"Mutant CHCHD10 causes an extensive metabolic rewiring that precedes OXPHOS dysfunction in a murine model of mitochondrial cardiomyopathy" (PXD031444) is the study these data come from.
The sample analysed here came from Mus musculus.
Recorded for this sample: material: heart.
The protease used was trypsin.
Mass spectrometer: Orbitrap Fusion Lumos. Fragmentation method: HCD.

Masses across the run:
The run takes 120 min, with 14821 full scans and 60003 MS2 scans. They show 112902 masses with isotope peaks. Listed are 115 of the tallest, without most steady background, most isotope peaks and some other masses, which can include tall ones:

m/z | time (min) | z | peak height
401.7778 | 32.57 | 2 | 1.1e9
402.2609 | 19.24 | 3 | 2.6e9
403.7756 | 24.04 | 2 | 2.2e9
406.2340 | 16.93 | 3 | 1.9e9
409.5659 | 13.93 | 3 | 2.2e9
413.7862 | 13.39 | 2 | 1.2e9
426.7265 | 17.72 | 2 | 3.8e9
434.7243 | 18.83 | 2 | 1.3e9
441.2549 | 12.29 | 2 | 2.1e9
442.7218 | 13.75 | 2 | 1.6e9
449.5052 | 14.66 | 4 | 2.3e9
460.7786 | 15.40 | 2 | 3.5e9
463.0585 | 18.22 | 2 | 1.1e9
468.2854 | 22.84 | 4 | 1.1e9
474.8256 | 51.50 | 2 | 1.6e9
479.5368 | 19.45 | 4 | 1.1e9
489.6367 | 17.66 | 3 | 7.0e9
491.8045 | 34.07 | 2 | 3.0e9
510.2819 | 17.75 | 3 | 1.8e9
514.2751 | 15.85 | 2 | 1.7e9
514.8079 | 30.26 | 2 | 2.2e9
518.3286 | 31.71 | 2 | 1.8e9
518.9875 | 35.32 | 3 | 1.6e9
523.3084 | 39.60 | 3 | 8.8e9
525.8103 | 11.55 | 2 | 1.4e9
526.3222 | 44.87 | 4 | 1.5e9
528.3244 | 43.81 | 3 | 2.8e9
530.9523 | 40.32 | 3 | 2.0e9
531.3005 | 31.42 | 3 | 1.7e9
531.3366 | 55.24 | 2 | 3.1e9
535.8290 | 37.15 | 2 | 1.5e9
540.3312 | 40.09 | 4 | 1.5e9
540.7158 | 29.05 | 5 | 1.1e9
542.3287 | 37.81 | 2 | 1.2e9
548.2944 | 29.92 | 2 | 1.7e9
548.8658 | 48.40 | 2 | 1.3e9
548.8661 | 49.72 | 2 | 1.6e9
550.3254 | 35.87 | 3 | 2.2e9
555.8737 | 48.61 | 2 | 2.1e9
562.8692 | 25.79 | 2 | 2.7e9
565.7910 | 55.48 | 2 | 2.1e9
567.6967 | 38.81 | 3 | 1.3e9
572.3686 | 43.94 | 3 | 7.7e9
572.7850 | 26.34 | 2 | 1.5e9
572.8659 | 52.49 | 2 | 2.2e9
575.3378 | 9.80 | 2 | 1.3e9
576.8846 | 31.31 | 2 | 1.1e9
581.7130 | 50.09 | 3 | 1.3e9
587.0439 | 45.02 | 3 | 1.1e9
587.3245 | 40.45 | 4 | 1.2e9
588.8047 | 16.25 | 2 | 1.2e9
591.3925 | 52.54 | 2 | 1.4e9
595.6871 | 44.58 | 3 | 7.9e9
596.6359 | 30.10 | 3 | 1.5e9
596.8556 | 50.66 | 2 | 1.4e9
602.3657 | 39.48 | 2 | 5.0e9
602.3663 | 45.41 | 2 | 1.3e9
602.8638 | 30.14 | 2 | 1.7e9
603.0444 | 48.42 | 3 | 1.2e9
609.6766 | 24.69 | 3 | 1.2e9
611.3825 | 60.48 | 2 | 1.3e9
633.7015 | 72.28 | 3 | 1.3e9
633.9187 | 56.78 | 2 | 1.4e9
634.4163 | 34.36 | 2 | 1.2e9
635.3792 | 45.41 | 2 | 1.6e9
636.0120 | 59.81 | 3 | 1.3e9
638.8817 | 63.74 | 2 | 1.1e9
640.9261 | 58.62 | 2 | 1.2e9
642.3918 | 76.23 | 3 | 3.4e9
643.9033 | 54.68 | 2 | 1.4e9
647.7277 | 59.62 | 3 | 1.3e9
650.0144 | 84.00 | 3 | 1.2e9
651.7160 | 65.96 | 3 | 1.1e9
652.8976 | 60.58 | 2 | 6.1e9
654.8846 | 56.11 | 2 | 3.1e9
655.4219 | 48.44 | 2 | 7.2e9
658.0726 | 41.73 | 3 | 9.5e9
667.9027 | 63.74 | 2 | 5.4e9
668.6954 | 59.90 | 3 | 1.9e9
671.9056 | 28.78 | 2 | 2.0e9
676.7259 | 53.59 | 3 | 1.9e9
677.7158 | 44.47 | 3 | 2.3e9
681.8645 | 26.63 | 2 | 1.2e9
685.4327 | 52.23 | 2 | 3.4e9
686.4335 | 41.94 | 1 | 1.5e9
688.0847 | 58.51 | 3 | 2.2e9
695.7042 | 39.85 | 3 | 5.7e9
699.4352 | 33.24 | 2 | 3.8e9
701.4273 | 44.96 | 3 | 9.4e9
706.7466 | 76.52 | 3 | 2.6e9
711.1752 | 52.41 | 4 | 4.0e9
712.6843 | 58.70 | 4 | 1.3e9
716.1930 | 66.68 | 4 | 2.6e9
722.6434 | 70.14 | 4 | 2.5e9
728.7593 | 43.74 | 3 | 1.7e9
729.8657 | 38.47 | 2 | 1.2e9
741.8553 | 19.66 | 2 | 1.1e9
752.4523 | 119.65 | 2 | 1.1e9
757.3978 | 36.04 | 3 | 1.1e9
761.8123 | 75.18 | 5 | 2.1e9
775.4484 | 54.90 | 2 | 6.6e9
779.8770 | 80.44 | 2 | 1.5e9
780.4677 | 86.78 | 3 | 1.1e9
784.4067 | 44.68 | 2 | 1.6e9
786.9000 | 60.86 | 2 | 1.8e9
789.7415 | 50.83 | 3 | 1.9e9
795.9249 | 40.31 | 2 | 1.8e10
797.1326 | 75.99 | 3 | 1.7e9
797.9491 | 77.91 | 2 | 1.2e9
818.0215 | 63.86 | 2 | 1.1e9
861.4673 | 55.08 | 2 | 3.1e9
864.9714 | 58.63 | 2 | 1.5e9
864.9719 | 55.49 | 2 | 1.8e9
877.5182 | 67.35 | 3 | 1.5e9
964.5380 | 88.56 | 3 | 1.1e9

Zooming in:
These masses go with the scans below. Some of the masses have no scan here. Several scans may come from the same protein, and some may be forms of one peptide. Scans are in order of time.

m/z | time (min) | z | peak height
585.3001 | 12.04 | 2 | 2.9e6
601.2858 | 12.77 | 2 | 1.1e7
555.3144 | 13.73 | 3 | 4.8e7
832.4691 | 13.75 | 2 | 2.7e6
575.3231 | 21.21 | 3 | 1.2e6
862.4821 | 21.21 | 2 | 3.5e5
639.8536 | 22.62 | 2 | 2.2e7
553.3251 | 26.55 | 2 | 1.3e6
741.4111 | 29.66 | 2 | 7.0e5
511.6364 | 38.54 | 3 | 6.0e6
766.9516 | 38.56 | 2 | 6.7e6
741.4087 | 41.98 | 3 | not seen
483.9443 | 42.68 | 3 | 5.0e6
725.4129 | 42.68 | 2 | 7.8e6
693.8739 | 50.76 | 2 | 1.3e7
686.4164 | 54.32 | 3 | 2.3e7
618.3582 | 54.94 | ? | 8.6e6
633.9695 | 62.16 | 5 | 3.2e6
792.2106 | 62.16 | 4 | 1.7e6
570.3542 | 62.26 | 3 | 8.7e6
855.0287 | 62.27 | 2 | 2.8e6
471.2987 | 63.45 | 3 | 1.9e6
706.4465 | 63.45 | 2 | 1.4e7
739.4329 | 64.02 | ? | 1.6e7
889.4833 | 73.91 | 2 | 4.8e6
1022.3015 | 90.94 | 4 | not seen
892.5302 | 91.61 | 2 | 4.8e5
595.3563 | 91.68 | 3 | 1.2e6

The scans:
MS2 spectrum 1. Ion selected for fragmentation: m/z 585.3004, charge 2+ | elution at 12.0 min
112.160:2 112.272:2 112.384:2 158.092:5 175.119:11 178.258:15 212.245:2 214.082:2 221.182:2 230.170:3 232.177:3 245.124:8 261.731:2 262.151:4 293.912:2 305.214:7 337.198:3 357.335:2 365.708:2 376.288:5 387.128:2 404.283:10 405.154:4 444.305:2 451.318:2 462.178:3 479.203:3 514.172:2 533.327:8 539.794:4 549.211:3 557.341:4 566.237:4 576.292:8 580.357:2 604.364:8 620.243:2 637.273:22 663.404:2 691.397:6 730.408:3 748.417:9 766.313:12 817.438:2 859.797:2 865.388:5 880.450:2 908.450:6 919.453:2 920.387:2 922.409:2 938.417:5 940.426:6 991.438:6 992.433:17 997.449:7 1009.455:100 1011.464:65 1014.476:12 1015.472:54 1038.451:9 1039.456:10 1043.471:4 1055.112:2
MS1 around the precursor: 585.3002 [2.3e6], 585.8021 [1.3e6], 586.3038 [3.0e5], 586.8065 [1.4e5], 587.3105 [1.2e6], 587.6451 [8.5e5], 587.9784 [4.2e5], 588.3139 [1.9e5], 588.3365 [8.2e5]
Assignment: [+304.2071]-VEASGC[+57.0215]SR - 0.99
Protein: Obscurin (Obscn, A2AAJ9)
Fragment matches: 175.12: y1; 262.15: y2; 479.20: y4; 566.24: y5; 637.27: y6; 766.31: y7; 404.28: b1; 533.33: b2; 604.36: b3; 691.40: b4; 748.42: b5; 908.45: b6; 158.09: y1-NH3; 245.12: y2-NH3; 405.15: y3-NH3; 462.18: y4-NH3; 549.21: y5-NH3; 620.24: y6-NH3; 730.41: b5-H2O; 376.29: a1; 663.40: a4; 880.45: a6; 576.29: p-H2O²⁺; 305.21: intact tag

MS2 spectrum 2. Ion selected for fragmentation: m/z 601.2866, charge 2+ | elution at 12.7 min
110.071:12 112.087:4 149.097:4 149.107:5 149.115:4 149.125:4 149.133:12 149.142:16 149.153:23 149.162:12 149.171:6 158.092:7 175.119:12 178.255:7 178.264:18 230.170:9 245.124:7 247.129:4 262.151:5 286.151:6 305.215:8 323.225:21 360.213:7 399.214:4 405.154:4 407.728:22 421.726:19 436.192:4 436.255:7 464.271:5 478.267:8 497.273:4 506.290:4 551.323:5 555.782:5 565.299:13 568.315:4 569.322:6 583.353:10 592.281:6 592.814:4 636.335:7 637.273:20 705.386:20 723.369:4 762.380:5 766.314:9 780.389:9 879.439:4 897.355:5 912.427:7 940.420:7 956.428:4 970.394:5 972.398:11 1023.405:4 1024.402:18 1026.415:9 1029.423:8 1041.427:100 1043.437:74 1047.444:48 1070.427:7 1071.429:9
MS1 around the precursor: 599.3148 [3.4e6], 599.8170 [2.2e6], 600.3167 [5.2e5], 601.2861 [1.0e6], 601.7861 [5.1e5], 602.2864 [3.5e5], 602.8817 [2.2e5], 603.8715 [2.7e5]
Assignment: [+304.2071]-MEASGC[+57.0215]SR - 0.99
Protein: Obscurin (Obscn, A2AAJ9)
Fragment matches: 175.12: y1; 262.15: y2; 637.27: y6; 766.31: y7; 436.26: b1; 565.30: b2; 636.34: b3; 723.37: b4; 780.39: b5; 940.42: b6; 158.09: y1-NH3; 245.12: y2-NH3; 405.15: y3-NH3; 762.38: b5-H2O; 912.43: a6; 592.28: p-H2O²⁺; 112.09: imm(R-NH3); 305.22: intact tag

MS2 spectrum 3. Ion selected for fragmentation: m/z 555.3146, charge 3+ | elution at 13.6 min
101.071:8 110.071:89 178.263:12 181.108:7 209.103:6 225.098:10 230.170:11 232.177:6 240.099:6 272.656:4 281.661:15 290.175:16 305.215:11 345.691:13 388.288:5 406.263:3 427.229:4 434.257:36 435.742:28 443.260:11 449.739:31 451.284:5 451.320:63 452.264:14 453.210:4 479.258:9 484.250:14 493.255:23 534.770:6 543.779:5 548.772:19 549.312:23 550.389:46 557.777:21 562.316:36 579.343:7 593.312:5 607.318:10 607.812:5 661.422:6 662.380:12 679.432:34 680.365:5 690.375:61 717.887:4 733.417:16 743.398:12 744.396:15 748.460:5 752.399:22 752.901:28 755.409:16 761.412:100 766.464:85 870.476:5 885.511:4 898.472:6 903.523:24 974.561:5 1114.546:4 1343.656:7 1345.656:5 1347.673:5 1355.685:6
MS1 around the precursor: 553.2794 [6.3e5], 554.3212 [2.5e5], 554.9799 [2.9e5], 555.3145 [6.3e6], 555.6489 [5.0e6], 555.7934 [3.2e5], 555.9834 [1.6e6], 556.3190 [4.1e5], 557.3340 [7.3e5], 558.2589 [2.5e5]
Assignment: [+304.2071]-EQQAHSEVK[+304.2071] - 0.99
Protein: Obscurin (Obscn, A2AAJ9)
Fragment matches: 451.32: y1; 550.39: y2; 679.43: y3; 766.46: y4; 903.52: y5; 452.26: y5²⁺; 974.56: y6; 434.26: b1; 562.32: b2; 690.38: b3; 761.41: b4; 898.47: b5; 449.74: b5²⁺; 493.26: b6²⁺; 1114.55: b7; 557.78: b7²⁺; 661.42: y3-H2O; 748.46: y4-H2O; 885.51: y5-H2O; 443.26: y5-H2O²⁺; 743.40: b4-H2O; 484.25: b6-H2O²⁺; 548.77: b7-H2O²⁺; 406.26: a1; 662.38: a3; 733.42: a4; 870.48: a5; 549.31: p-H2O³⁺; 181.11: internal-AH-CO; 209.10: internal-AH; 225.10: internal-HS; 453.21: internal-HSEV; 101.07: imm(Q); 110.07: imm(H); 305.22: intact tag

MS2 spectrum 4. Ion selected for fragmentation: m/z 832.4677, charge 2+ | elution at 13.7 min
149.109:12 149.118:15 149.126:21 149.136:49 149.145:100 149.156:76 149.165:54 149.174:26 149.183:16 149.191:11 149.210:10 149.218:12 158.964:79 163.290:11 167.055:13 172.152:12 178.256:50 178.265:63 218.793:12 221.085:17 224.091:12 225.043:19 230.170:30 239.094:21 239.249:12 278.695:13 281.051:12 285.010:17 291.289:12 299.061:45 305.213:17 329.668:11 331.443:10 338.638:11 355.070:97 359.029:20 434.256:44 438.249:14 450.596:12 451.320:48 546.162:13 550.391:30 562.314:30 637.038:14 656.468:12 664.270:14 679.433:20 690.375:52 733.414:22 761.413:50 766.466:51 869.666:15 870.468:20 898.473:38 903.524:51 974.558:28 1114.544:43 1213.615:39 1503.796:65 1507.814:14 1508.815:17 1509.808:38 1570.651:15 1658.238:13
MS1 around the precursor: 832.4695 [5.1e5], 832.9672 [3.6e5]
The same neutral mass as scan 3, at another charge and at about the same time. The peaks in common include scan 3's b5, b7, y1, y2, y3, y4, y5 and y6.
Assignment: [+304.2071]-EQQAHSEVK[+304.2071] - 0.99
Protein: Obscurin (Obscn, A2AAJ9)
Fragment matches: 451.32: y1; 550.39: y2; 679.43: y3; 766.47: y4; 903.52: y5; 974.56: y6; 434.26: b1; 562.31: b2; 690.38: b3; 761.41: b4; 898.47: b5; 1114.54: b7; 1213.62: b8; 733.41: a4; 305.21: intact tag

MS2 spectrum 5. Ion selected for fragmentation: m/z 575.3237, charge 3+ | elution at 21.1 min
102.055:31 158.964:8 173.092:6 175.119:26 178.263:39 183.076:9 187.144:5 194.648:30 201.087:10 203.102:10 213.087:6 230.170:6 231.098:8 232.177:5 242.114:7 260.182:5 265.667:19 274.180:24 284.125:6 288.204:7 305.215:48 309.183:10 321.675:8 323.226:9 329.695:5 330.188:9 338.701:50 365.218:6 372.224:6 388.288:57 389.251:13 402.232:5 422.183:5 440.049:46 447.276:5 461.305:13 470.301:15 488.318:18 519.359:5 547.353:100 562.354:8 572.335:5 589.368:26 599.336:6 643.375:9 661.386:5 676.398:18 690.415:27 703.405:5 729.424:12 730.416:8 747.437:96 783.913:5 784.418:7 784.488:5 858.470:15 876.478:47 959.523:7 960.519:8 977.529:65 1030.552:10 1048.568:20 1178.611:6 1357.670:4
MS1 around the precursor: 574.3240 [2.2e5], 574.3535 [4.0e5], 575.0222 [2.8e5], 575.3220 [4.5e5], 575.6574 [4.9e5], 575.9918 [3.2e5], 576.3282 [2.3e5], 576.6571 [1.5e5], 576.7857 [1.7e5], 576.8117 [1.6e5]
Assignment: NK[+304.2071]EATEGTTVTLR - 0.99
Protein: Obscurin (Obscn, A2AAJ9)
Fragment matches: 175.12: y1; 288.20: y2; 389.25: y3; 488.32: y4; 589.37: y5; 690.42: y6; 876.48: y8; 1048.57: y10; 547.35: b2; 274.18: b2²⁺; 676.40: b3; 338.70: b3²⁺; 747.44: b4; 977.53: b6; 372.22: y3-NH3; 858.47: y8-H2O; 1030.55: y10-H2O; 265.67: b2-NH3²⁺; 329.70: b3-H2O²⁺; 330.19: b3-NH3²⁺; 729.42: b4-H2O; 365.22: b4-H2O²⁺; 959.52: b6-H2O; 519.36: a2; 173.09: internal-AT; 183.08: internal-EA-H2O; 201.09: internal-EA; 203.10: internal-TT; 213.09: internal-TE-H2O; 231.10: internal-TE; 562.35: internal-K[+304.2071]E; 102.06: imm(E); 305.22: intact tag; 960.52: b6-H2O isotope

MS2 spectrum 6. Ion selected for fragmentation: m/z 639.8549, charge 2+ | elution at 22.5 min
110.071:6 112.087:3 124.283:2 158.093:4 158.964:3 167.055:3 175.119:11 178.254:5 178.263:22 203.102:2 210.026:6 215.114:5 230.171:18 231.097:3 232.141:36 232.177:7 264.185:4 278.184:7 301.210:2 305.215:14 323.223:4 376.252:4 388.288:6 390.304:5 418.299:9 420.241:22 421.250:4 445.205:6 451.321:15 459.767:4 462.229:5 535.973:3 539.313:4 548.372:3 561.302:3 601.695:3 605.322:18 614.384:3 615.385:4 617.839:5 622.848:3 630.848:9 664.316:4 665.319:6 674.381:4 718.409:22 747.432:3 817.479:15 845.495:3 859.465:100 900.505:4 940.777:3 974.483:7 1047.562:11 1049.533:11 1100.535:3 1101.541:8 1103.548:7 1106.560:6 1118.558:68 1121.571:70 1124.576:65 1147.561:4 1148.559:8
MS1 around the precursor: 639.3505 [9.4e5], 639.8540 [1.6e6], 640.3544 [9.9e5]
Assignment: [+304.2071]-DGQLVTEGR - 0.99
Protein: Obscurin (Obscn, A2AAJ9)
Fragment matches: 175.12: y1; 232.14: y2; 462.23: y4; 561.30: y5; 674.38: y6; 859.47: y8; 420.24: b1; 605.32: b3; 718.41: b4; 817.48: b5; 1047.56: b7; 158.09: y1-NH3; 215.11: y2-NH3; 445.21: y4-NH3; 900.51: b6-H2O; 630.85: p-H2O²⁺; 112.09: imm(R-NH3); 305.22: intact tag

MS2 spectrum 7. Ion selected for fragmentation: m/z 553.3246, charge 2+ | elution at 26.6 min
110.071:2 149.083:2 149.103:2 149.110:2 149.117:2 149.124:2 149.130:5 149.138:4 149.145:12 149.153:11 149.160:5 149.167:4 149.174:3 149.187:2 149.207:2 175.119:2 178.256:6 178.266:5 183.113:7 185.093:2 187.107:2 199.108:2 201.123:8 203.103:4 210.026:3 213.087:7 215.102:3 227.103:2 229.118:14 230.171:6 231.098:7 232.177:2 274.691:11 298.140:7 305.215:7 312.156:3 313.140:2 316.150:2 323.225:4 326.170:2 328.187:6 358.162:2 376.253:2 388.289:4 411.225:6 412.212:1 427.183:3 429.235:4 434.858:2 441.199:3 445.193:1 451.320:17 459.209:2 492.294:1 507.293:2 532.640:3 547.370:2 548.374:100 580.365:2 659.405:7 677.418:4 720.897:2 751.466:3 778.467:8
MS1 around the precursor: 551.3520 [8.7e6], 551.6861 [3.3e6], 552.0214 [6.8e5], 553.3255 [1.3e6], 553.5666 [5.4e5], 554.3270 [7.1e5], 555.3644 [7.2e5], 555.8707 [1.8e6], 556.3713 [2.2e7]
Assignment: LDVTEPK[+304.2071] - 0.98
Protein: Obscurin (Obscn, A2AAJ9)
Fragment matches: 451.32: y1; 548.37: y2; 677.42: y3; 778.47: y4; 229.12: b2; 328.19: b3; 429.24: b4; 659.41: y3-H2O; 411.23: b4-H2O; 201.12: a2; 187.11: internal-DV-CO; 199.11: internal-EP-CO; 203.10: internal-TE-CO; 213.09: internal-TE-H2O; 215.10: internal-DV; 227.10: internal-EP; 231.10: internal-TE; 298.14: internal-DVT-H2O; 316.15: internal-DVT; 445.19: internal-DVTE; 305.22: intact tag

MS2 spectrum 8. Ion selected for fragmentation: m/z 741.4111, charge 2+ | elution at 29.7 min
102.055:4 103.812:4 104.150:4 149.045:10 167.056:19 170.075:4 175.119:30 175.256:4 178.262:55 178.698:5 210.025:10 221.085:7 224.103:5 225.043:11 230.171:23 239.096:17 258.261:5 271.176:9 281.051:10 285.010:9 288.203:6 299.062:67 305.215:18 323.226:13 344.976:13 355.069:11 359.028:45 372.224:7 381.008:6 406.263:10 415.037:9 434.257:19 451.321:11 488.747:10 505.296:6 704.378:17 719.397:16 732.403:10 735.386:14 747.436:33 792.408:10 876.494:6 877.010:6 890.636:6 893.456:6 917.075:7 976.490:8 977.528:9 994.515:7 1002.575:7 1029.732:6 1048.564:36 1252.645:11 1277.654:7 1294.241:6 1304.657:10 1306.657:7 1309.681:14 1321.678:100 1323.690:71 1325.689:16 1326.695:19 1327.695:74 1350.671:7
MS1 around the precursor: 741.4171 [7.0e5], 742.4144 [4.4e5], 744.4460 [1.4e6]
Relative to scan 5, this peptide measures about 242.14 Da lighter. The peaks in common include that scan's y1, y2 and y10. Moved by the same mass: scan 5's b3 to 434.26 (b1 here), b4 to 505.30 (b2 here), b6 to 735.39 (b4 here).
Assignment: [+304.2071]-EATEGTTVTLR - 0.99
Protein: Obscurin (Obscn, A2AAJ9)
Fragment matches: 175.12: y1; 288.20: y2; 747.44: y7; 977.53: y9; 1048.56: y10; 434.26: b1; 505.30: b2; 735.39: b4; 792.41: b5; 893.46: b6; 271.18: y2-NH3; 372.22: y3-NH3; 976.49: b7-H2O; 406.26: a1; 732.40: p-H2O²⁺; 102.06: imm(E); 305.22: intact tag

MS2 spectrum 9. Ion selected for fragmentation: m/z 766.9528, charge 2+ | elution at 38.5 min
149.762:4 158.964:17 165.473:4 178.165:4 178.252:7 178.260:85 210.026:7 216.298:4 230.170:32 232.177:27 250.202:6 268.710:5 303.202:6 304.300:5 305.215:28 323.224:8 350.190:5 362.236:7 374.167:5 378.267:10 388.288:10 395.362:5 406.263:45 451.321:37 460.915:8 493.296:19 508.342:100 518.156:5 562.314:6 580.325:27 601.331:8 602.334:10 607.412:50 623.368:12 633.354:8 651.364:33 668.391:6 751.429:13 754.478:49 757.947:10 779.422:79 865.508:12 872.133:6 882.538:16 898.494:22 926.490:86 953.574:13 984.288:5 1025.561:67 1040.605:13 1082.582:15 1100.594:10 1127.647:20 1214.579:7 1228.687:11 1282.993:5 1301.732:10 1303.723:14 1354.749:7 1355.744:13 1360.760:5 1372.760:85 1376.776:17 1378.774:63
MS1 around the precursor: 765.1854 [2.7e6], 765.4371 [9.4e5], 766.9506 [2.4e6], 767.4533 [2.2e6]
Assignment: [+304.2071]-TSSAQFVGK[+304.2071] - 0.99
Protein: Obscurin (Obscn, A2AAJ9)
Fragment matches: 451.32: y1; 508.34: y2; 607.41: y3; 754.48: y4; 882.54: y5; 953.57: y6; 1040.61: y7; 1127.65: y8; 406.26: b1; 493.30: b2; 580.33: b3; 651.36: b4; 779.42: b5; 926.49: b6; 1025.56: b7; 1082.58: b8; 865.51: y5-NH3; 562.31: b3-H2O; 633.35: b4-H2O; 378.27: a1; 623.37: a4; 751.43: a5; 898.49: a6; 757.95: p-H2O²⁺; 374.17: internal-SSAQ; 305.22: intact tag

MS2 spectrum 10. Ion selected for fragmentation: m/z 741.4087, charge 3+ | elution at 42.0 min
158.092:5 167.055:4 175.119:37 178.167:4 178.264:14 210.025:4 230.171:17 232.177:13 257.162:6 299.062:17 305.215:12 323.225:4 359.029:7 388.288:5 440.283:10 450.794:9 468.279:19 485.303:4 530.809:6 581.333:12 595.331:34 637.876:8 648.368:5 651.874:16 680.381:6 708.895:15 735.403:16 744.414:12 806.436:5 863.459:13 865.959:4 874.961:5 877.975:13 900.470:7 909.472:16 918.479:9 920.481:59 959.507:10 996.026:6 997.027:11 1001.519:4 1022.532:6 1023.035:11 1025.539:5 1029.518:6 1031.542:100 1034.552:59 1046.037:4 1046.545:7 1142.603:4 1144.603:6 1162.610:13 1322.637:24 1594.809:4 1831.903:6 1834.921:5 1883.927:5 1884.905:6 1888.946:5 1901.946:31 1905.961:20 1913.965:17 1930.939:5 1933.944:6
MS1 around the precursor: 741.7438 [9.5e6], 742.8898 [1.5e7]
Assignment: [+304.2071]-YK[+304.2071]C[+57.0215]EIGGASSSSIVR - 0.99
Protein: Obscurin (Obscn, A2AAJ9)
Fragment matches: 175.12: y1; 648.37: y6; 735.40: y7; 806.44: y8; 863.46: y9; 920.48: y10; 1162.61: y12; 1322.64: y13; 877.98: y14²⁺; 468.28: b1; 450.79: b2²⁺; 530.81: b3²⁺; 595.33: b4²⁺; 651.87: b5²⁺; 680.38: b6²⁺; 708.90: b7²⁺; 744.41: b8²⁺; 874.96: b11²⁺; 918.48: b12²⁺; 158.09: y1-NH3; 257.16: y2-NH3; 1144.60: y12-H2O; 865.96: b11-H2O²⁺; 909.47: b12-H2O²⁺; 440.28: a1; 305.22: intact tag

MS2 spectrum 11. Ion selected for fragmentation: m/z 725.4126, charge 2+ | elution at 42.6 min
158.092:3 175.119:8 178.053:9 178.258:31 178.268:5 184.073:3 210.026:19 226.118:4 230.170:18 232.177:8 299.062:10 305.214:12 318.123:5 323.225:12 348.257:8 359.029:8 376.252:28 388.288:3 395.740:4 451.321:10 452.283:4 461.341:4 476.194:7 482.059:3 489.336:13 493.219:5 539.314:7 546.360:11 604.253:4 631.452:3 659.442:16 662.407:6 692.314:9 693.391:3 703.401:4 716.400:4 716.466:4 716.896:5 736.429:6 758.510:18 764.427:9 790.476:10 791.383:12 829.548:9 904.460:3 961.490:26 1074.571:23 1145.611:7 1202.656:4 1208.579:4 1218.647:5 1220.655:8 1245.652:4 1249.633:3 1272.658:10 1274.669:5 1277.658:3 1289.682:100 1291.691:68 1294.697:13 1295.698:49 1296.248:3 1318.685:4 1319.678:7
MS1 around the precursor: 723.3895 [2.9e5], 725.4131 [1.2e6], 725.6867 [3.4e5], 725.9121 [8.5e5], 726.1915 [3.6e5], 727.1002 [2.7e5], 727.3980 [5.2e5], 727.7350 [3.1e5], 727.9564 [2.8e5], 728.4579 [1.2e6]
Assignment: [+304.2071]-AIGIVAQGTC[+57.0215]R - 0.99
Protein: Obscurin (Obscn, A2AAJ9)
Fragment matches: 175.12: y1; 493.22: y4; 692.31: y6; 791.38: y7; 904.46: y8; 961.49: y9; 1074.57: y10; 376.25: b1; 489.34: b2; 546.36: b3; 659.44: b4; 758.51: b5; 829.55: b6; 158.09: y1-NH3; 318.12: y2-NH3; 476.19: y4-NH3; 604.25: y5-NH3; 348.26: a1; 461.34: a2; 716.90: p-NH3²⁺; 305.21: intact tag

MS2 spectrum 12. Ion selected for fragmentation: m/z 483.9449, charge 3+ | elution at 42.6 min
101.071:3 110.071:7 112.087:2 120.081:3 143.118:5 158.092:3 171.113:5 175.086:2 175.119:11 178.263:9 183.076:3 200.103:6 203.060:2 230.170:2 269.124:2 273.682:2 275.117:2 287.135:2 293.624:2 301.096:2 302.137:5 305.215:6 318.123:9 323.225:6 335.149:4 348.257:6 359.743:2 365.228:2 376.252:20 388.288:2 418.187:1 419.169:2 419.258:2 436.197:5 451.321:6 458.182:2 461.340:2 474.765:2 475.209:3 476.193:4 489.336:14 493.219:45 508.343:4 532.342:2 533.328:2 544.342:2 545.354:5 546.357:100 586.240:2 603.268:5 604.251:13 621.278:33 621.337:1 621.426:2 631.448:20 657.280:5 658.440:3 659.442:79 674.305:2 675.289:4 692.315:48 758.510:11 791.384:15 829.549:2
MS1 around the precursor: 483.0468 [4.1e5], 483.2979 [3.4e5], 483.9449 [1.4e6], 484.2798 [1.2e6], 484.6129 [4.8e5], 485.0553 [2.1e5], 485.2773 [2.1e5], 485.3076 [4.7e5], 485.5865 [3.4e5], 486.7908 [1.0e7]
Same neutral mass as scan 11, in a different charge state and at about the same time. Recurring here: that scan's b3, b4, b5, b6, y1, y4, y6 and y7.
Assignment: [+304.2071]-AIGIVAQGTC[+57.0215]R - 0.99
Protein: Obscurin (Obscn, A2AAJ9)
Fragment matches: 175.12: y1; 335.15: y2; 436.20: y3; 493.22: y4; 621.28: y5; 692.32: y6; 791.38: y7; 376.25: b1; 489.34: b2; 546.36: b3; 659.44: b4; 758.51: b5; 829.55: b6; 158.09: y1-NH3; 318.12: y2-NH3; 418.19: y3-H2O; 419.17: y3-NH3; 475.21: y4-H2O; 476.19: y4-NH3; 603.27: y5-H2O; 604.25: y5-NH3; 302.14: y5-H2O²⁺; 674.31: y6-H2O; 675.29: y6-NH3; 348.26: a1; 461.34: a2; 631.45: a4; 143.12: internal-IG-CO; 171.11: internal-IG; 200.10: internal-AQ; 269.12: internal-QGT-H2O; 287.14: internal-QGT; 101.07: imm(Q); 112.09: imm(R-NH3); 305.22: intact tag

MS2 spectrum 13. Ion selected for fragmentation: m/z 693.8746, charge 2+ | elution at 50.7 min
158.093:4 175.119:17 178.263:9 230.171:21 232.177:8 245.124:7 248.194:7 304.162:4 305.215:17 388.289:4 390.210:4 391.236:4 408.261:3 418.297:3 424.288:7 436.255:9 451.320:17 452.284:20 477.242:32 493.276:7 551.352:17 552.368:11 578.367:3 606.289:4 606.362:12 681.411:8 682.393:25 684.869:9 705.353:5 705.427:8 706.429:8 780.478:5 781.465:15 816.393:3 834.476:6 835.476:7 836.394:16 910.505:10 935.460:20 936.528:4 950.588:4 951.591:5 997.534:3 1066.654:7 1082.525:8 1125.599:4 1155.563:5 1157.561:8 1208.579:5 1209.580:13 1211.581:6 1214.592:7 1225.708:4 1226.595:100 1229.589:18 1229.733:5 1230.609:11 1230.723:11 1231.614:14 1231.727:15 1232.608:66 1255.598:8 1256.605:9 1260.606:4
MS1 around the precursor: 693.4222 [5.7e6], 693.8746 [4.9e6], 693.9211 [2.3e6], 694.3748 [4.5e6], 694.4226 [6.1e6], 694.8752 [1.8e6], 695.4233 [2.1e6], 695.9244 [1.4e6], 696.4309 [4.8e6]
Assignment: [+304.2071]-FVMVESGASR - 0.99
Protein: Obscurin (Obscn, A2AAJ9)
Fragment matches: 175.12: y1; 390.21: y4; 477.24: y5; 606.29: y6; 705.35: y7; 836.39: y8; 935.46: y9; 452.28: b1; 551.35: b2; 682.39: b3; 781.47: b4; 910.51: b5; 997.53: b6; 1125.60: b8; 158.09: y1-NH3; 245.12: y2-NH3; 424.29: a1; 684.87: p-H2O²⁺; 305.22: intact tag
Probably mixed in: [+304.2071]-MGLVETK[+304.2071] (2+, m/z 693.42): 451.32: y1; 493.28: b2; 552.37: y2; 606.36: b3; 681.41: y3; 705.43: b4; 780.48: y4; 834.48: b5; 950.59: y6

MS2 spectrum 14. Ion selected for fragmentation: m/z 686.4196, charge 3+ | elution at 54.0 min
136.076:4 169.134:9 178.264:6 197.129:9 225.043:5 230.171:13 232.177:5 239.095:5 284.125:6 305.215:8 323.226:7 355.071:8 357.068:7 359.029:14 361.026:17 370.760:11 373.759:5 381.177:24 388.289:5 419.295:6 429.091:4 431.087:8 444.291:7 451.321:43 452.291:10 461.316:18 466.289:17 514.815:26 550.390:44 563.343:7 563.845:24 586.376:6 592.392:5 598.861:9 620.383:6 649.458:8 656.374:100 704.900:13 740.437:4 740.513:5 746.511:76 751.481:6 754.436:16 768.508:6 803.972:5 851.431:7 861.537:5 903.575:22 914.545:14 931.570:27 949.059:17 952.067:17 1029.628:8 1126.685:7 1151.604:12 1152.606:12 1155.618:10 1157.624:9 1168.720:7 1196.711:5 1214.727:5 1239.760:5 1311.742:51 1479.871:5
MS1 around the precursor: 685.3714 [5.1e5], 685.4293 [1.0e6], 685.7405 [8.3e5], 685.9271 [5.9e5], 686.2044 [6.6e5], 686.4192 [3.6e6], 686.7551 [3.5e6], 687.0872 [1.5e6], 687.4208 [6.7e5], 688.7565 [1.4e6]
Assignment: [+304.2071]-RPPLYPPADPVVK[+304.2071] - 0.99
Protein: Obscurin (Obscn, A2AAJ9)
Fragment matches: 451.32: y1; 550.39: y2; 649.46: y3; 746.51: y4; 373.76: y4²⁺; 861.54: y5; 1029.63: y7; 1126.69: y8; 563.85: y8²⁺; 461.32: b1; 768.51: b4; 931.57: b5; 466.29: b5²⁺; 514.82: b6²⁺; 563.34: b7²⁺; 1196.71: b8; 598.86: b8²⁺; 1311.74: b9; 656.37: b9²⁺; 704.90: b10²⁺; 754.44: b11²⁺; 803.97: b12²⁺; 751.48: b4-NH3; 914.55: b5-NH3; 740.51: a4; 903.58: a5; 1168.72: a8; 169.13: internal-PV-CO; 197.13: internal-PV; 284.13: internal-PAD; 381.18: internal-PPAD; 136.08: imm(Y); 305.22: intact tag

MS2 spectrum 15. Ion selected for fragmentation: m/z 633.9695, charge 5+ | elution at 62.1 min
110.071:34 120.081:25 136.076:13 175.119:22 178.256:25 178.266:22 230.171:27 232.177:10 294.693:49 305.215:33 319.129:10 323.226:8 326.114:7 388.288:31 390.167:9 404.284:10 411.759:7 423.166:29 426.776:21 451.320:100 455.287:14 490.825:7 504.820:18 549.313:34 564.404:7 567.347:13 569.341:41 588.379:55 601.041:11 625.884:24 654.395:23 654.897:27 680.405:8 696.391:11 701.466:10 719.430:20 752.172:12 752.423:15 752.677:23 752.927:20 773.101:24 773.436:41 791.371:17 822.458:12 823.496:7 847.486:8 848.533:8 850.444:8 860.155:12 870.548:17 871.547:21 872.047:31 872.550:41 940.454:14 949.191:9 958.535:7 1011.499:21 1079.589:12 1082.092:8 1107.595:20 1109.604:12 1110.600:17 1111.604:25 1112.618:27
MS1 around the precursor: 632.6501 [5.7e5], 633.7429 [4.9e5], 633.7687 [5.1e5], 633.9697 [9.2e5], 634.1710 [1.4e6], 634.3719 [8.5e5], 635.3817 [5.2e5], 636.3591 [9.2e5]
Assignment: [+304.2071]-K[+304.2071]DGVELGPSDK[+304.2071]YDFLHK[+304.2071] as its M+1 isotope - 0.99
Protein: Obscurin (Obscn, A2AAJ9)
Fragment matches: 451.32: y1; 588.38: y2; 294.69: y2²⁺; 701.47: y3; 848.53: y4; 426.78: b2²⁺; 455.29: b3²⁺; 504.82: b4²⁺; 569.34: b5²⁺; 625.88: b6²⁺; 654.40: b7²⁺; 680.41: b11³⁺; 773.10: b13³⁺; 1109.60: y6-NH3; 110.07: imm(H); 120.08: imm(F); 136.08: imm(Y); 305.22: intact tag; 654.90: b7²⁺ isotope; 773.44: b13³⁺ isotope; 1110.60: y6-NH3 isotope

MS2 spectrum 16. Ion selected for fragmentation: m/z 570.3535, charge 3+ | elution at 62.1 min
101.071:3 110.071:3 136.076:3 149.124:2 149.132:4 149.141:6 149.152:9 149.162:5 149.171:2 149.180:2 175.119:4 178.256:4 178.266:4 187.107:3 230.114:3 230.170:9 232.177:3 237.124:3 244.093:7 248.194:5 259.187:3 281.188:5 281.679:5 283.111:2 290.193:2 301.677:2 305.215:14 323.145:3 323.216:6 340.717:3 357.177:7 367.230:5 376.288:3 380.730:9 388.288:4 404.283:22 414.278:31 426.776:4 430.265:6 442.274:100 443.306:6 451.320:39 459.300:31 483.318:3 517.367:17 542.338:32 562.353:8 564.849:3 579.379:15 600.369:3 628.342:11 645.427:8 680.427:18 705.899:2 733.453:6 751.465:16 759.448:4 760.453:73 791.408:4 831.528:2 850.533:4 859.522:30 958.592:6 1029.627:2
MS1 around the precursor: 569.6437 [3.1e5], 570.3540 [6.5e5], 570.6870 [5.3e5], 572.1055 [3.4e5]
Assignment: [+304.2071]-VLQDVVATQK[+304.2071] - 0.99
Protein: Obscurin (Obscn, A2AAJ9)
Fragment matches: 451.32: y1; 579.38: y2; 290.19: y2²⁺; 680.43: y3; 340.72: y3²⁺; 751.47: y4; 850.53: y5; 404.28: b1; 517.37: b2; 645.43: b3; 760.45: b4; 859.52: b5; 958.59: b6; 1029.63: b7; 562.35: y2-NH3; 281.68: y2-NH3²⁺; 733.45: y4-H2O; 367.23: y4-H2O²⁺; 376.29: a1; 831.53: a5; 230.11: internal-TQ; 244.09: internal-QD; 357.18: internal-LQD; 101.07: imm(Q); 305.22: intact tag

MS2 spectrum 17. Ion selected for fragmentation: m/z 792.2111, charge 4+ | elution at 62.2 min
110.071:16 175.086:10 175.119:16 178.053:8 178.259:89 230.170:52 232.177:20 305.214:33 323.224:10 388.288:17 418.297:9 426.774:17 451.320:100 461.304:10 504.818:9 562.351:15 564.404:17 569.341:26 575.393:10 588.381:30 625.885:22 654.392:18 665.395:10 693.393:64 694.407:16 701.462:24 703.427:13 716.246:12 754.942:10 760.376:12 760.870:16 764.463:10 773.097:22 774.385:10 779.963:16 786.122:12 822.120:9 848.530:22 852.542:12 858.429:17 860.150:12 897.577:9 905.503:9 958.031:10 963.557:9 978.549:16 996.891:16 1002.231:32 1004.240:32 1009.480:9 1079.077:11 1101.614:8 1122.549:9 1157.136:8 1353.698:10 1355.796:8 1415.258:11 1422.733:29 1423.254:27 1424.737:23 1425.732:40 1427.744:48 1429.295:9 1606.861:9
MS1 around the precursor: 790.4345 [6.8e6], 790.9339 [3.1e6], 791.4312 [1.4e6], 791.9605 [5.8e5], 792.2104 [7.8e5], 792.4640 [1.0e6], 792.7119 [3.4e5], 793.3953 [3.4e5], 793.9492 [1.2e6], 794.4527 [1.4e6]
Assignment: [+304.2071]-K[+304.2071]DGVELGPSDK[+304.2071]YDFLHK[+304.2071] as its M+1 isotope - 0.99
Protein: Obscurin (Obscn, A2AAJ9)
Fragment matches: 451.32: y1; 588.38: y2; 701.46: y3; 848.53: y4; 963.56: y5; 779.96: y7²⁺; 958.03: y11²⁺; 1157.14: y15²⁺; 852.54: b2; 426.77: b2²⁺; 504.82: b4²⁺; 569.34: b5²⁺; 625.89: b6²⁺; 654.39: b7²⁺; 773.10: b13³⁺; 822.12: b14³⁺; 905.50: b16³⁺; 694.41: b8-NH3²⁺; 110.07: imm(H); 305.21: intact tag

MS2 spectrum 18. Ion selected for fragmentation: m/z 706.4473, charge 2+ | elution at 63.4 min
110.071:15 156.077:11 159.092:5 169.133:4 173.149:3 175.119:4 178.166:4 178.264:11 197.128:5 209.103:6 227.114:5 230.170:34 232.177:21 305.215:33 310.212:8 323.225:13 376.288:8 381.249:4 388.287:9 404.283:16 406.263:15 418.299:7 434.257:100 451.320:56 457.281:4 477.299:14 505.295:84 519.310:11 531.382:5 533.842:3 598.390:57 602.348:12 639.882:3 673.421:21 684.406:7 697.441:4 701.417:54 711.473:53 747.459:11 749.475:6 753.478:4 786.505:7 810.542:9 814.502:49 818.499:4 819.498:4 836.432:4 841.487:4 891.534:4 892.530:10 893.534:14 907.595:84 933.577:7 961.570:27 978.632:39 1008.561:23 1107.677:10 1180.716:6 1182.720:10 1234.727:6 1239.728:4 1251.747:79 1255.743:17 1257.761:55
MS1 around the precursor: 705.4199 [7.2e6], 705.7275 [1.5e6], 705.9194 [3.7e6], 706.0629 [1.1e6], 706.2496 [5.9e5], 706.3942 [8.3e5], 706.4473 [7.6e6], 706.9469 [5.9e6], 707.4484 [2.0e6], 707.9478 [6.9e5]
Assignment: [+304.2071]-EAPVLFK[+304.2071] - 0.99
Protein: Obscurin (Obscn, A2AAJ9)
Fragment matches: 451.32: y1; 598.39: y2; 711.47: y3; 810.54: y4; 907.60: y5; 978.63: y6; 434.26: b1; 505.30: b2; 602.35: b3; 701.42: b4; 814.50: b5; 961.57: b6; 406.26: a1; 477.30: a2; 673.42: a4; 786.51: a5; 933.58: a6; 697.44: p-H2O²⁺; 169.13: internal-PV-CO; 197.13: internal-PV; 310.21: internal-PVL; 381.25: internal-APVL; 457.28: internal-PVLF; 305.22: intact tag

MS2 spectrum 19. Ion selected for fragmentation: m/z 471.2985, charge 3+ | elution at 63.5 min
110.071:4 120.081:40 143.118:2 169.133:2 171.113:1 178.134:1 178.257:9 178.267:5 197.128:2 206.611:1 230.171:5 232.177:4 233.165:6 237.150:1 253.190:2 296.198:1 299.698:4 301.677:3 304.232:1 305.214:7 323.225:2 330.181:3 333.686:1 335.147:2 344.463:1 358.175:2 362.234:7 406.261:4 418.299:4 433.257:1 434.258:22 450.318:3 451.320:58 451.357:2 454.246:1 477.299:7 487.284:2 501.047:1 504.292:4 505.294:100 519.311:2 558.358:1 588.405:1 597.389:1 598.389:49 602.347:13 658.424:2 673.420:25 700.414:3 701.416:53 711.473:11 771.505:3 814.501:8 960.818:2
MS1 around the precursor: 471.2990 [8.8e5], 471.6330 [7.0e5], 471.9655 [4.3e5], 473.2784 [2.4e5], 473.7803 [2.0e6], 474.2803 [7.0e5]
Same neutral mass as scan 18, at another charge and at about the same time. The peaks in common include that scan's b1, b2, b3, b4, b5, y1, y2 and y3.
Assignment: [+304.2071]-EAPVLFK[+304.2071] - 0.99
Protein: Obscurin (Obscn, A2AAJ9)
Fragment matches: 451.32: y1; 598.39: y2; 299.70: y2²⁺; 711.47: y3; 434.26: b1; 505.29: b2; 602.35: b3; 701.42: b4; 814.50: b5; 487.28: b2-H2O; 406.26: a1; 477.30: a2; 673.42: a4; 169.13: internal-PV-CO; 197.13: internal-PV; 120.08: imm(F); 305.21: intact tag

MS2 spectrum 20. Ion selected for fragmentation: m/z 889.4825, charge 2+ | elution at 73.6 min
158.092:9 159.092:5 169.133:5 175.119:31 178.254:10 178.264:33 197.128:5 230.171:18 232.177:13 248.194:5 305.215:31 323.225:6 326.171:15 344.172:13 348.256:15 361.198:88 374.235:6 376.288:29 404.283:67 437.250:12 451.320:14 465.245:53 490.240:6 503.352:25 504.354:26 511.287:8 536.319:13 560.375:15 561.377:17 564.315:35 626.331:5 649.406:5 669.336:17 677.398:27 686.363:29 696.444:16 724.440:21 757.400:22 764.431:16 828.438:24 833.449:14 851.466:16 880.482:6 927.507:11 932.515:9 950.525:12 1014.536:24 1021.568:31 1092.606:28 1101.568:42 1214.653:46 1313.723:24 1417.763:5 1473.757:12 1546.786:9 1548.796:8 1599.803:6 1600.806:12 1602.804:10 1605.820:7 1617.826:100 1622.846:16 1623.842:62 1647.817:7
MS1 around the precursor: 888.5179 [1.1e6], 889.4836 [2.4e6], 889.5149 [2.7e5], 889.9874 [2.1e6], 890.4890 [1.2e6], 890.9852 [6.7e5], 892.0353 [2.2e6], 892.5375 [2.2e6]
Assignment: [+304.2071]-C[+57.0215]VLSSVAAPVEWR - 0.99
Protein: Obscurin (Obscn, A2AAJ9)
Fragment matches: 175.12: y1; 361.20: y2; 490.24: y3; 686.36: y5; 757.40: y6; 828.44: y7; 927.51: y8; 1014.54: y9; 1101.57: y10; 1214.65: y11; 1313.72: y12; 465.25: b1; 564.32: b2; 677.40: b3; 764.43: b4; 851.47: b5; 950.53: b6; 1021.57: b7; 1092.61: b8; 1417.76: b11; 158.09: y1-NH3; 344.17: y2-NH3; 669.34: y5-NH3; 833.45: b5-H2O; 932.52: b6-H2O; 437.25: a1; 536.32: a2; 649.41: a3; 880.48: p-H2O²⁺; 169.13: internal-PV-CO; 197.13: internal-PV; 326.17: internal-PVE; 159.09: imm(W); 305.22: intact tag

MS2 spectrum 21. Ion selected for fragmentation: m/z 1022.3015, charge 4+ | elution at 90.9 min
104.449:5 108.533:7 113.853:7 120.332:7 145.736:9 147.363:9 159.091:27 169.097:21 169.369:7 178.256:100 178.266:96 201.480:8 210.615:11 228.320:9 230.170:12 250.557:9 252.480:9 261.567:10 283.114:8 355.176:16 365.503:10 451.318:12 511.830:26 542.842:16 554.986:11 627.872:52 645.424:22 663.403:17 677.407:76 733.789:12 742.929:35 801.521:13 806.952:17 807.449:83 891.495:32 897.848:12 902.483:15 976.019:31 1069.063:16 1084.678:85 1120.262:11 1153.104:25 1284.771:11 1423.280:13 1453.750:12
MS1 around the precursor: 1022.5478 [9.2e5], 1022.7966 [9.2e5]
Assignment: [+304.2071]-GLK[+304.2071]DMTVMEPAPAWFEC[+57.0215]ETSIPSVRPPK[+304.2071] - 0.99
Protein: Obscurin (Obscn, A2AAJ9)
Fragment matches: 451.32: y1; 645.42: y3; 801.52: y4; 1084.68: y7; 542.84: y7²⁺; 902.48: y13²⁺; 976.02: y14²⁺; 1069.06: y15²⁺; 1153.10: y17²⁺; 511.83: b4²⁺; 627.87: b6²⁺; 677.41: b7²⁺; 742.93: b8²⁺; 807.45: b9²⁺; 891.50: b11²⁺; 169.10: internal-PA; 355.18: internal-PAW; 159.09: imm(W)

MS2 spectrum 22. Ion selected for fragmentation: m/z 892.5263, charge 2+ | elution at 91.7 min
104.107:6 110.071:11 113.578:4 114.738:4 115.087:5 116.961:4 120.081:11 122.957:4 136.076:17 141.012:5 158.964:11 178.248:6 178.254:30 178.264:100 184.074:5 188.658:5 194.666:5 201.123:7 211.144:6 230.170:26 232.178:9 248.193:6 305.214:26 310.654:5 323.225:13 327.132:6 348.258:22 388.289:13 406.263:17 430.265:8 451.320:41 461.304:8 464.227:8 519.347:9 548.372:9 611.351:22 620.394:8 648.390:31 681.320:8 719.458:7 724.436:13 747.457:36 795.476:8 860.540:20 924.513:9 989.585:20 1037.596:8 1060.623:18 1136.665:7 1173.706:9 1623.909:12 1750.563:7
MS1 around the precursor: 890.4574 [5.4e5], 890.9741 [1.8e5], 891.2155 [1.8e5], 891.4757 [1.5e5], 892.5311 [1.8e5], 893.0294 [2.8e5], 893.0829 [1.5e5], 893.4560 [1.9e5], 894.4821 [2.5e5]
Assignment: [+304.2071]-TLEVLEALC[+57.0215]K[+304.2071] - 0.99
Protein: BLOC-1-related complex subunit 6 (Borcs6, Q9D6W8)
Fragment matches: 451.32: y1; 611.35: y2; 724.44: y3; 795.48: y4; 924.51: y5; 1037.60: y6; 1136.67: y7; 406.26: b1; 519.35: b2; 648.39: b3; 747.46: b4; 860.54: b5; 989.59: b6; 1060.62: b7; 1173.71: b8; 620.39: a3; 305.21: intact tag

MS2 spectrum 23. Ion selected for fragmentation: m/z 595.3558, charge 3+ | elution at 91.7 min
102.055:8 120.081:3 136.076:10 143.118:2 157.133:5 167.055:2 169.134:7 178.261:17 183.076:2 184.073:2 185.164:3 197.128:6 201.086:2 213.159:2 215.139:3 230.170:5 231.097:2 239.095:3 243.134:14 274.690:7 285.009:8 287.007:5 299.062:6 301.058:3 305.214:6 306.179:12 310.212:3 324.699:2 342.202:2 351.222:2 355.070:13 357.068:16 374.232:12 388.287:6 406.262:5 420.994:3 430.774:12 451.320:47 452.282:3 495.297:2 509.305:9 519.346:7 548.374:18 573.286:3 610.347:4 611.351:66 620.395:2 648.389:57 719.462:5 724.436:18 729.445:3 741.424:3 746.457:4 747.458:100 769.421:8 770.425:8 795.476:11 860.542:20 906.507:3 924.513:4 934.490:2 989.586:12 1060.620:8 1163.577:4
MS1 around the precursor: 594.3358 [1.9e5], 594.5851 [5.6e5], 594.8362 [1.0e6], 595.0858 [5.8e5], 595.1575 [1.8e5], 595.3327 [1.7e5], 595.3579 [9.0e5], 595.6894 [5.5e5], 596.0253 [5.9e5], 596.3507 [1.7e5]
The same neutral mass as scan 22, at another charge and at about the same time. Recurring here: that scan's b5, b6, b7, y1, y2, y3, y4 and y5.
Assignment: [+304.2071]-TLEVLEALC[+57.0215]K[+304.2071] - 0.99
Protein: BLOC-1-related complex subunit 6 (Borcs6, Q9D6W8)
Fragment matches: 451.32: y1; 611.35: y2; 306.18: y2²⁺; 724.44: y3; 795.48: y4; 924.51: y5; 406.26: b1; 519.35: b2; 648.39: b3; 747.46: b4; 860.54: b5; 989.59: b6; 1060.62: b7; 906.51: y5-H2O; 729.45: b4-H2O; 620.40: a3; 719.46: a4; 183.08: internal-EA-H2O; 185.16: internal-VL-CO; 201.09: internal-EA; 213.16: internal-VL; 215.14: internal-LE-CO; 243.13: internal-LE; 342.20: internal-LEV; 102.06: imm(E); 305.21: intact tag

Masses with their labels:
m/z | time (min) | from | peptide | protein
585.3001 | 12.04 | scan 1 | [+304.2071]-VEASGC[+57.0215]SR | Obscn
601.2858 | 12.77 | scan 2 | [+304.2071]-MEASGC[+57.0215]SR | Obscn
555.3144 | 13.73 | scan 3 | [+304.2071]-EQQAHSEVK[+304.2071] | Obscn
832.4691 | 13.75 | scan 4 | [+304.2071]-EQQAHSEVK[+304.2071] | Obscn
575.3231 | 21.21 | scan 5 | NK[+304.2071]EATEGTTVTLR | Obscn
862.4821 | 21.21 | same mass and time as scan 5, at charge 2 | NK[+304.2071]EATEGTTVTLR | Obscn
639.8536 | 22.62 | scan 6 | [+304.2071]-DGQLVTEGR | Obscn
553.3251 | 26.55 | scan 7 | LDVTEPK[+304.2071] | Obscn
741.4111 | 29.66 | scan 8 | [+304.2071]-EATEGTTVTLR | Obscn
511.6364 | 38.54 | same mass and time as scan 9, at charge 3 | [+304.2071]-TSSAQFVGK[+304.2071] | Obscn
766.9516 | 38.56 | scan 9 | [+304.2071]-TSSAQFVGK[+304.2071] | Obscn
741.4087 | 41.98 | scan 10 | [+304.2071]-YK[+304.2071]C[+57.0215]EIGGASSSSIVR | Obscn
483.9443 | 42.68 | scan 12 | [+304.2071]-AIGIVAQGTC[+57.0215]R | Obscn
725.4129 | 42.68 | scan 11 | [+304.2071]-AIGIVAQGTC[+57.0215]R | Obscn
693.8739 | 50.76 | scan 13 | [+304.2071]-FVMVESGASR | Obscn
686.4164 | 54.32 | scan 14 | [+304.2071]-RPPLYPPADPVVK[+304.2071] | Obscn
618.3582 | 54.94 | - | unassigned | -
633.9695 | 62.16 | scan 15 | [+304.2071]-K[+304.2071]DGVELGPSDK[+304.2071]YDFLHK[+304.2071] as its M+1 isotope | Obscn
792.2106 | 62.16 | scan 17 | [+304.2071]-K[+304.2071]DGVELGPSDK[+304.2071]YDFLHK[+304.2071] as its M+1 isotope | Obscn
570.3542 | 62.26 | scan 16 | [+304.2071]-VLQDVVATQK[+304.2071] | Obscn
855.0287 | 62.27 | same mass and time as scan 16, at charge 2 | [+304.2071]-VLQDVVATQK[+304.2071] | Obscn
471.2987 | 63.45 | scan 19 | [+304.2071]-EAPVLFK[+304.2071] | Obscn
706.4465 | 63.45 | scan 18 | [+304.2071]-EAPVLFK[+304.2071] | Obscn
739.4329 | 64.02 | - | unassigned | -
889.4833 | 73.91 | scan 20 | [+304.2071]-C[+57.0215]VLSSVAAPVEWR | Obscn
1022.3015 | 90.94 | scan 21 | [+304.2071]-GLK[+304.2071]DMTVMEPAPAWFEC[+57.0215]ETSIPSVRPPK[+304.2071] | Obscn
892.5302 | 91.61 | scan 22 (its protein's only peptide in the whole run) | [+304.2071]-TLEVLEALC[+57.0215]K[+304.2071] | Borcs6 (rests on one peptide)
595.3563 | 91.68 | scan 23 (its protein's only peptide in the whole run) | [+304.2071]-TLEVLEALC[+57.0215]K[+304.2071] | Borcs6 (rests on one peptide)

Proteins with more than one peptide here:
- Scans 1, 2, 3, 4, 5, 6, 7, 8, 9, 10, 11, 12, 13, 14, 15, 16, 17, 18, 19, 20 and 21: 17 peptides of Obscurin (Obscn, A2AAJ9). These scans cover residues 272-280, 508-520, 911-918, 1130-1136, 1326-1334, 1463-1470, 2377-2386, 2418-2424, 2604-2613, 2642-2652, 2816-2843, 3113-3129, 3597-3611, 3638-3650, 3703-3711 and 3714-3726 of its 8886 residues.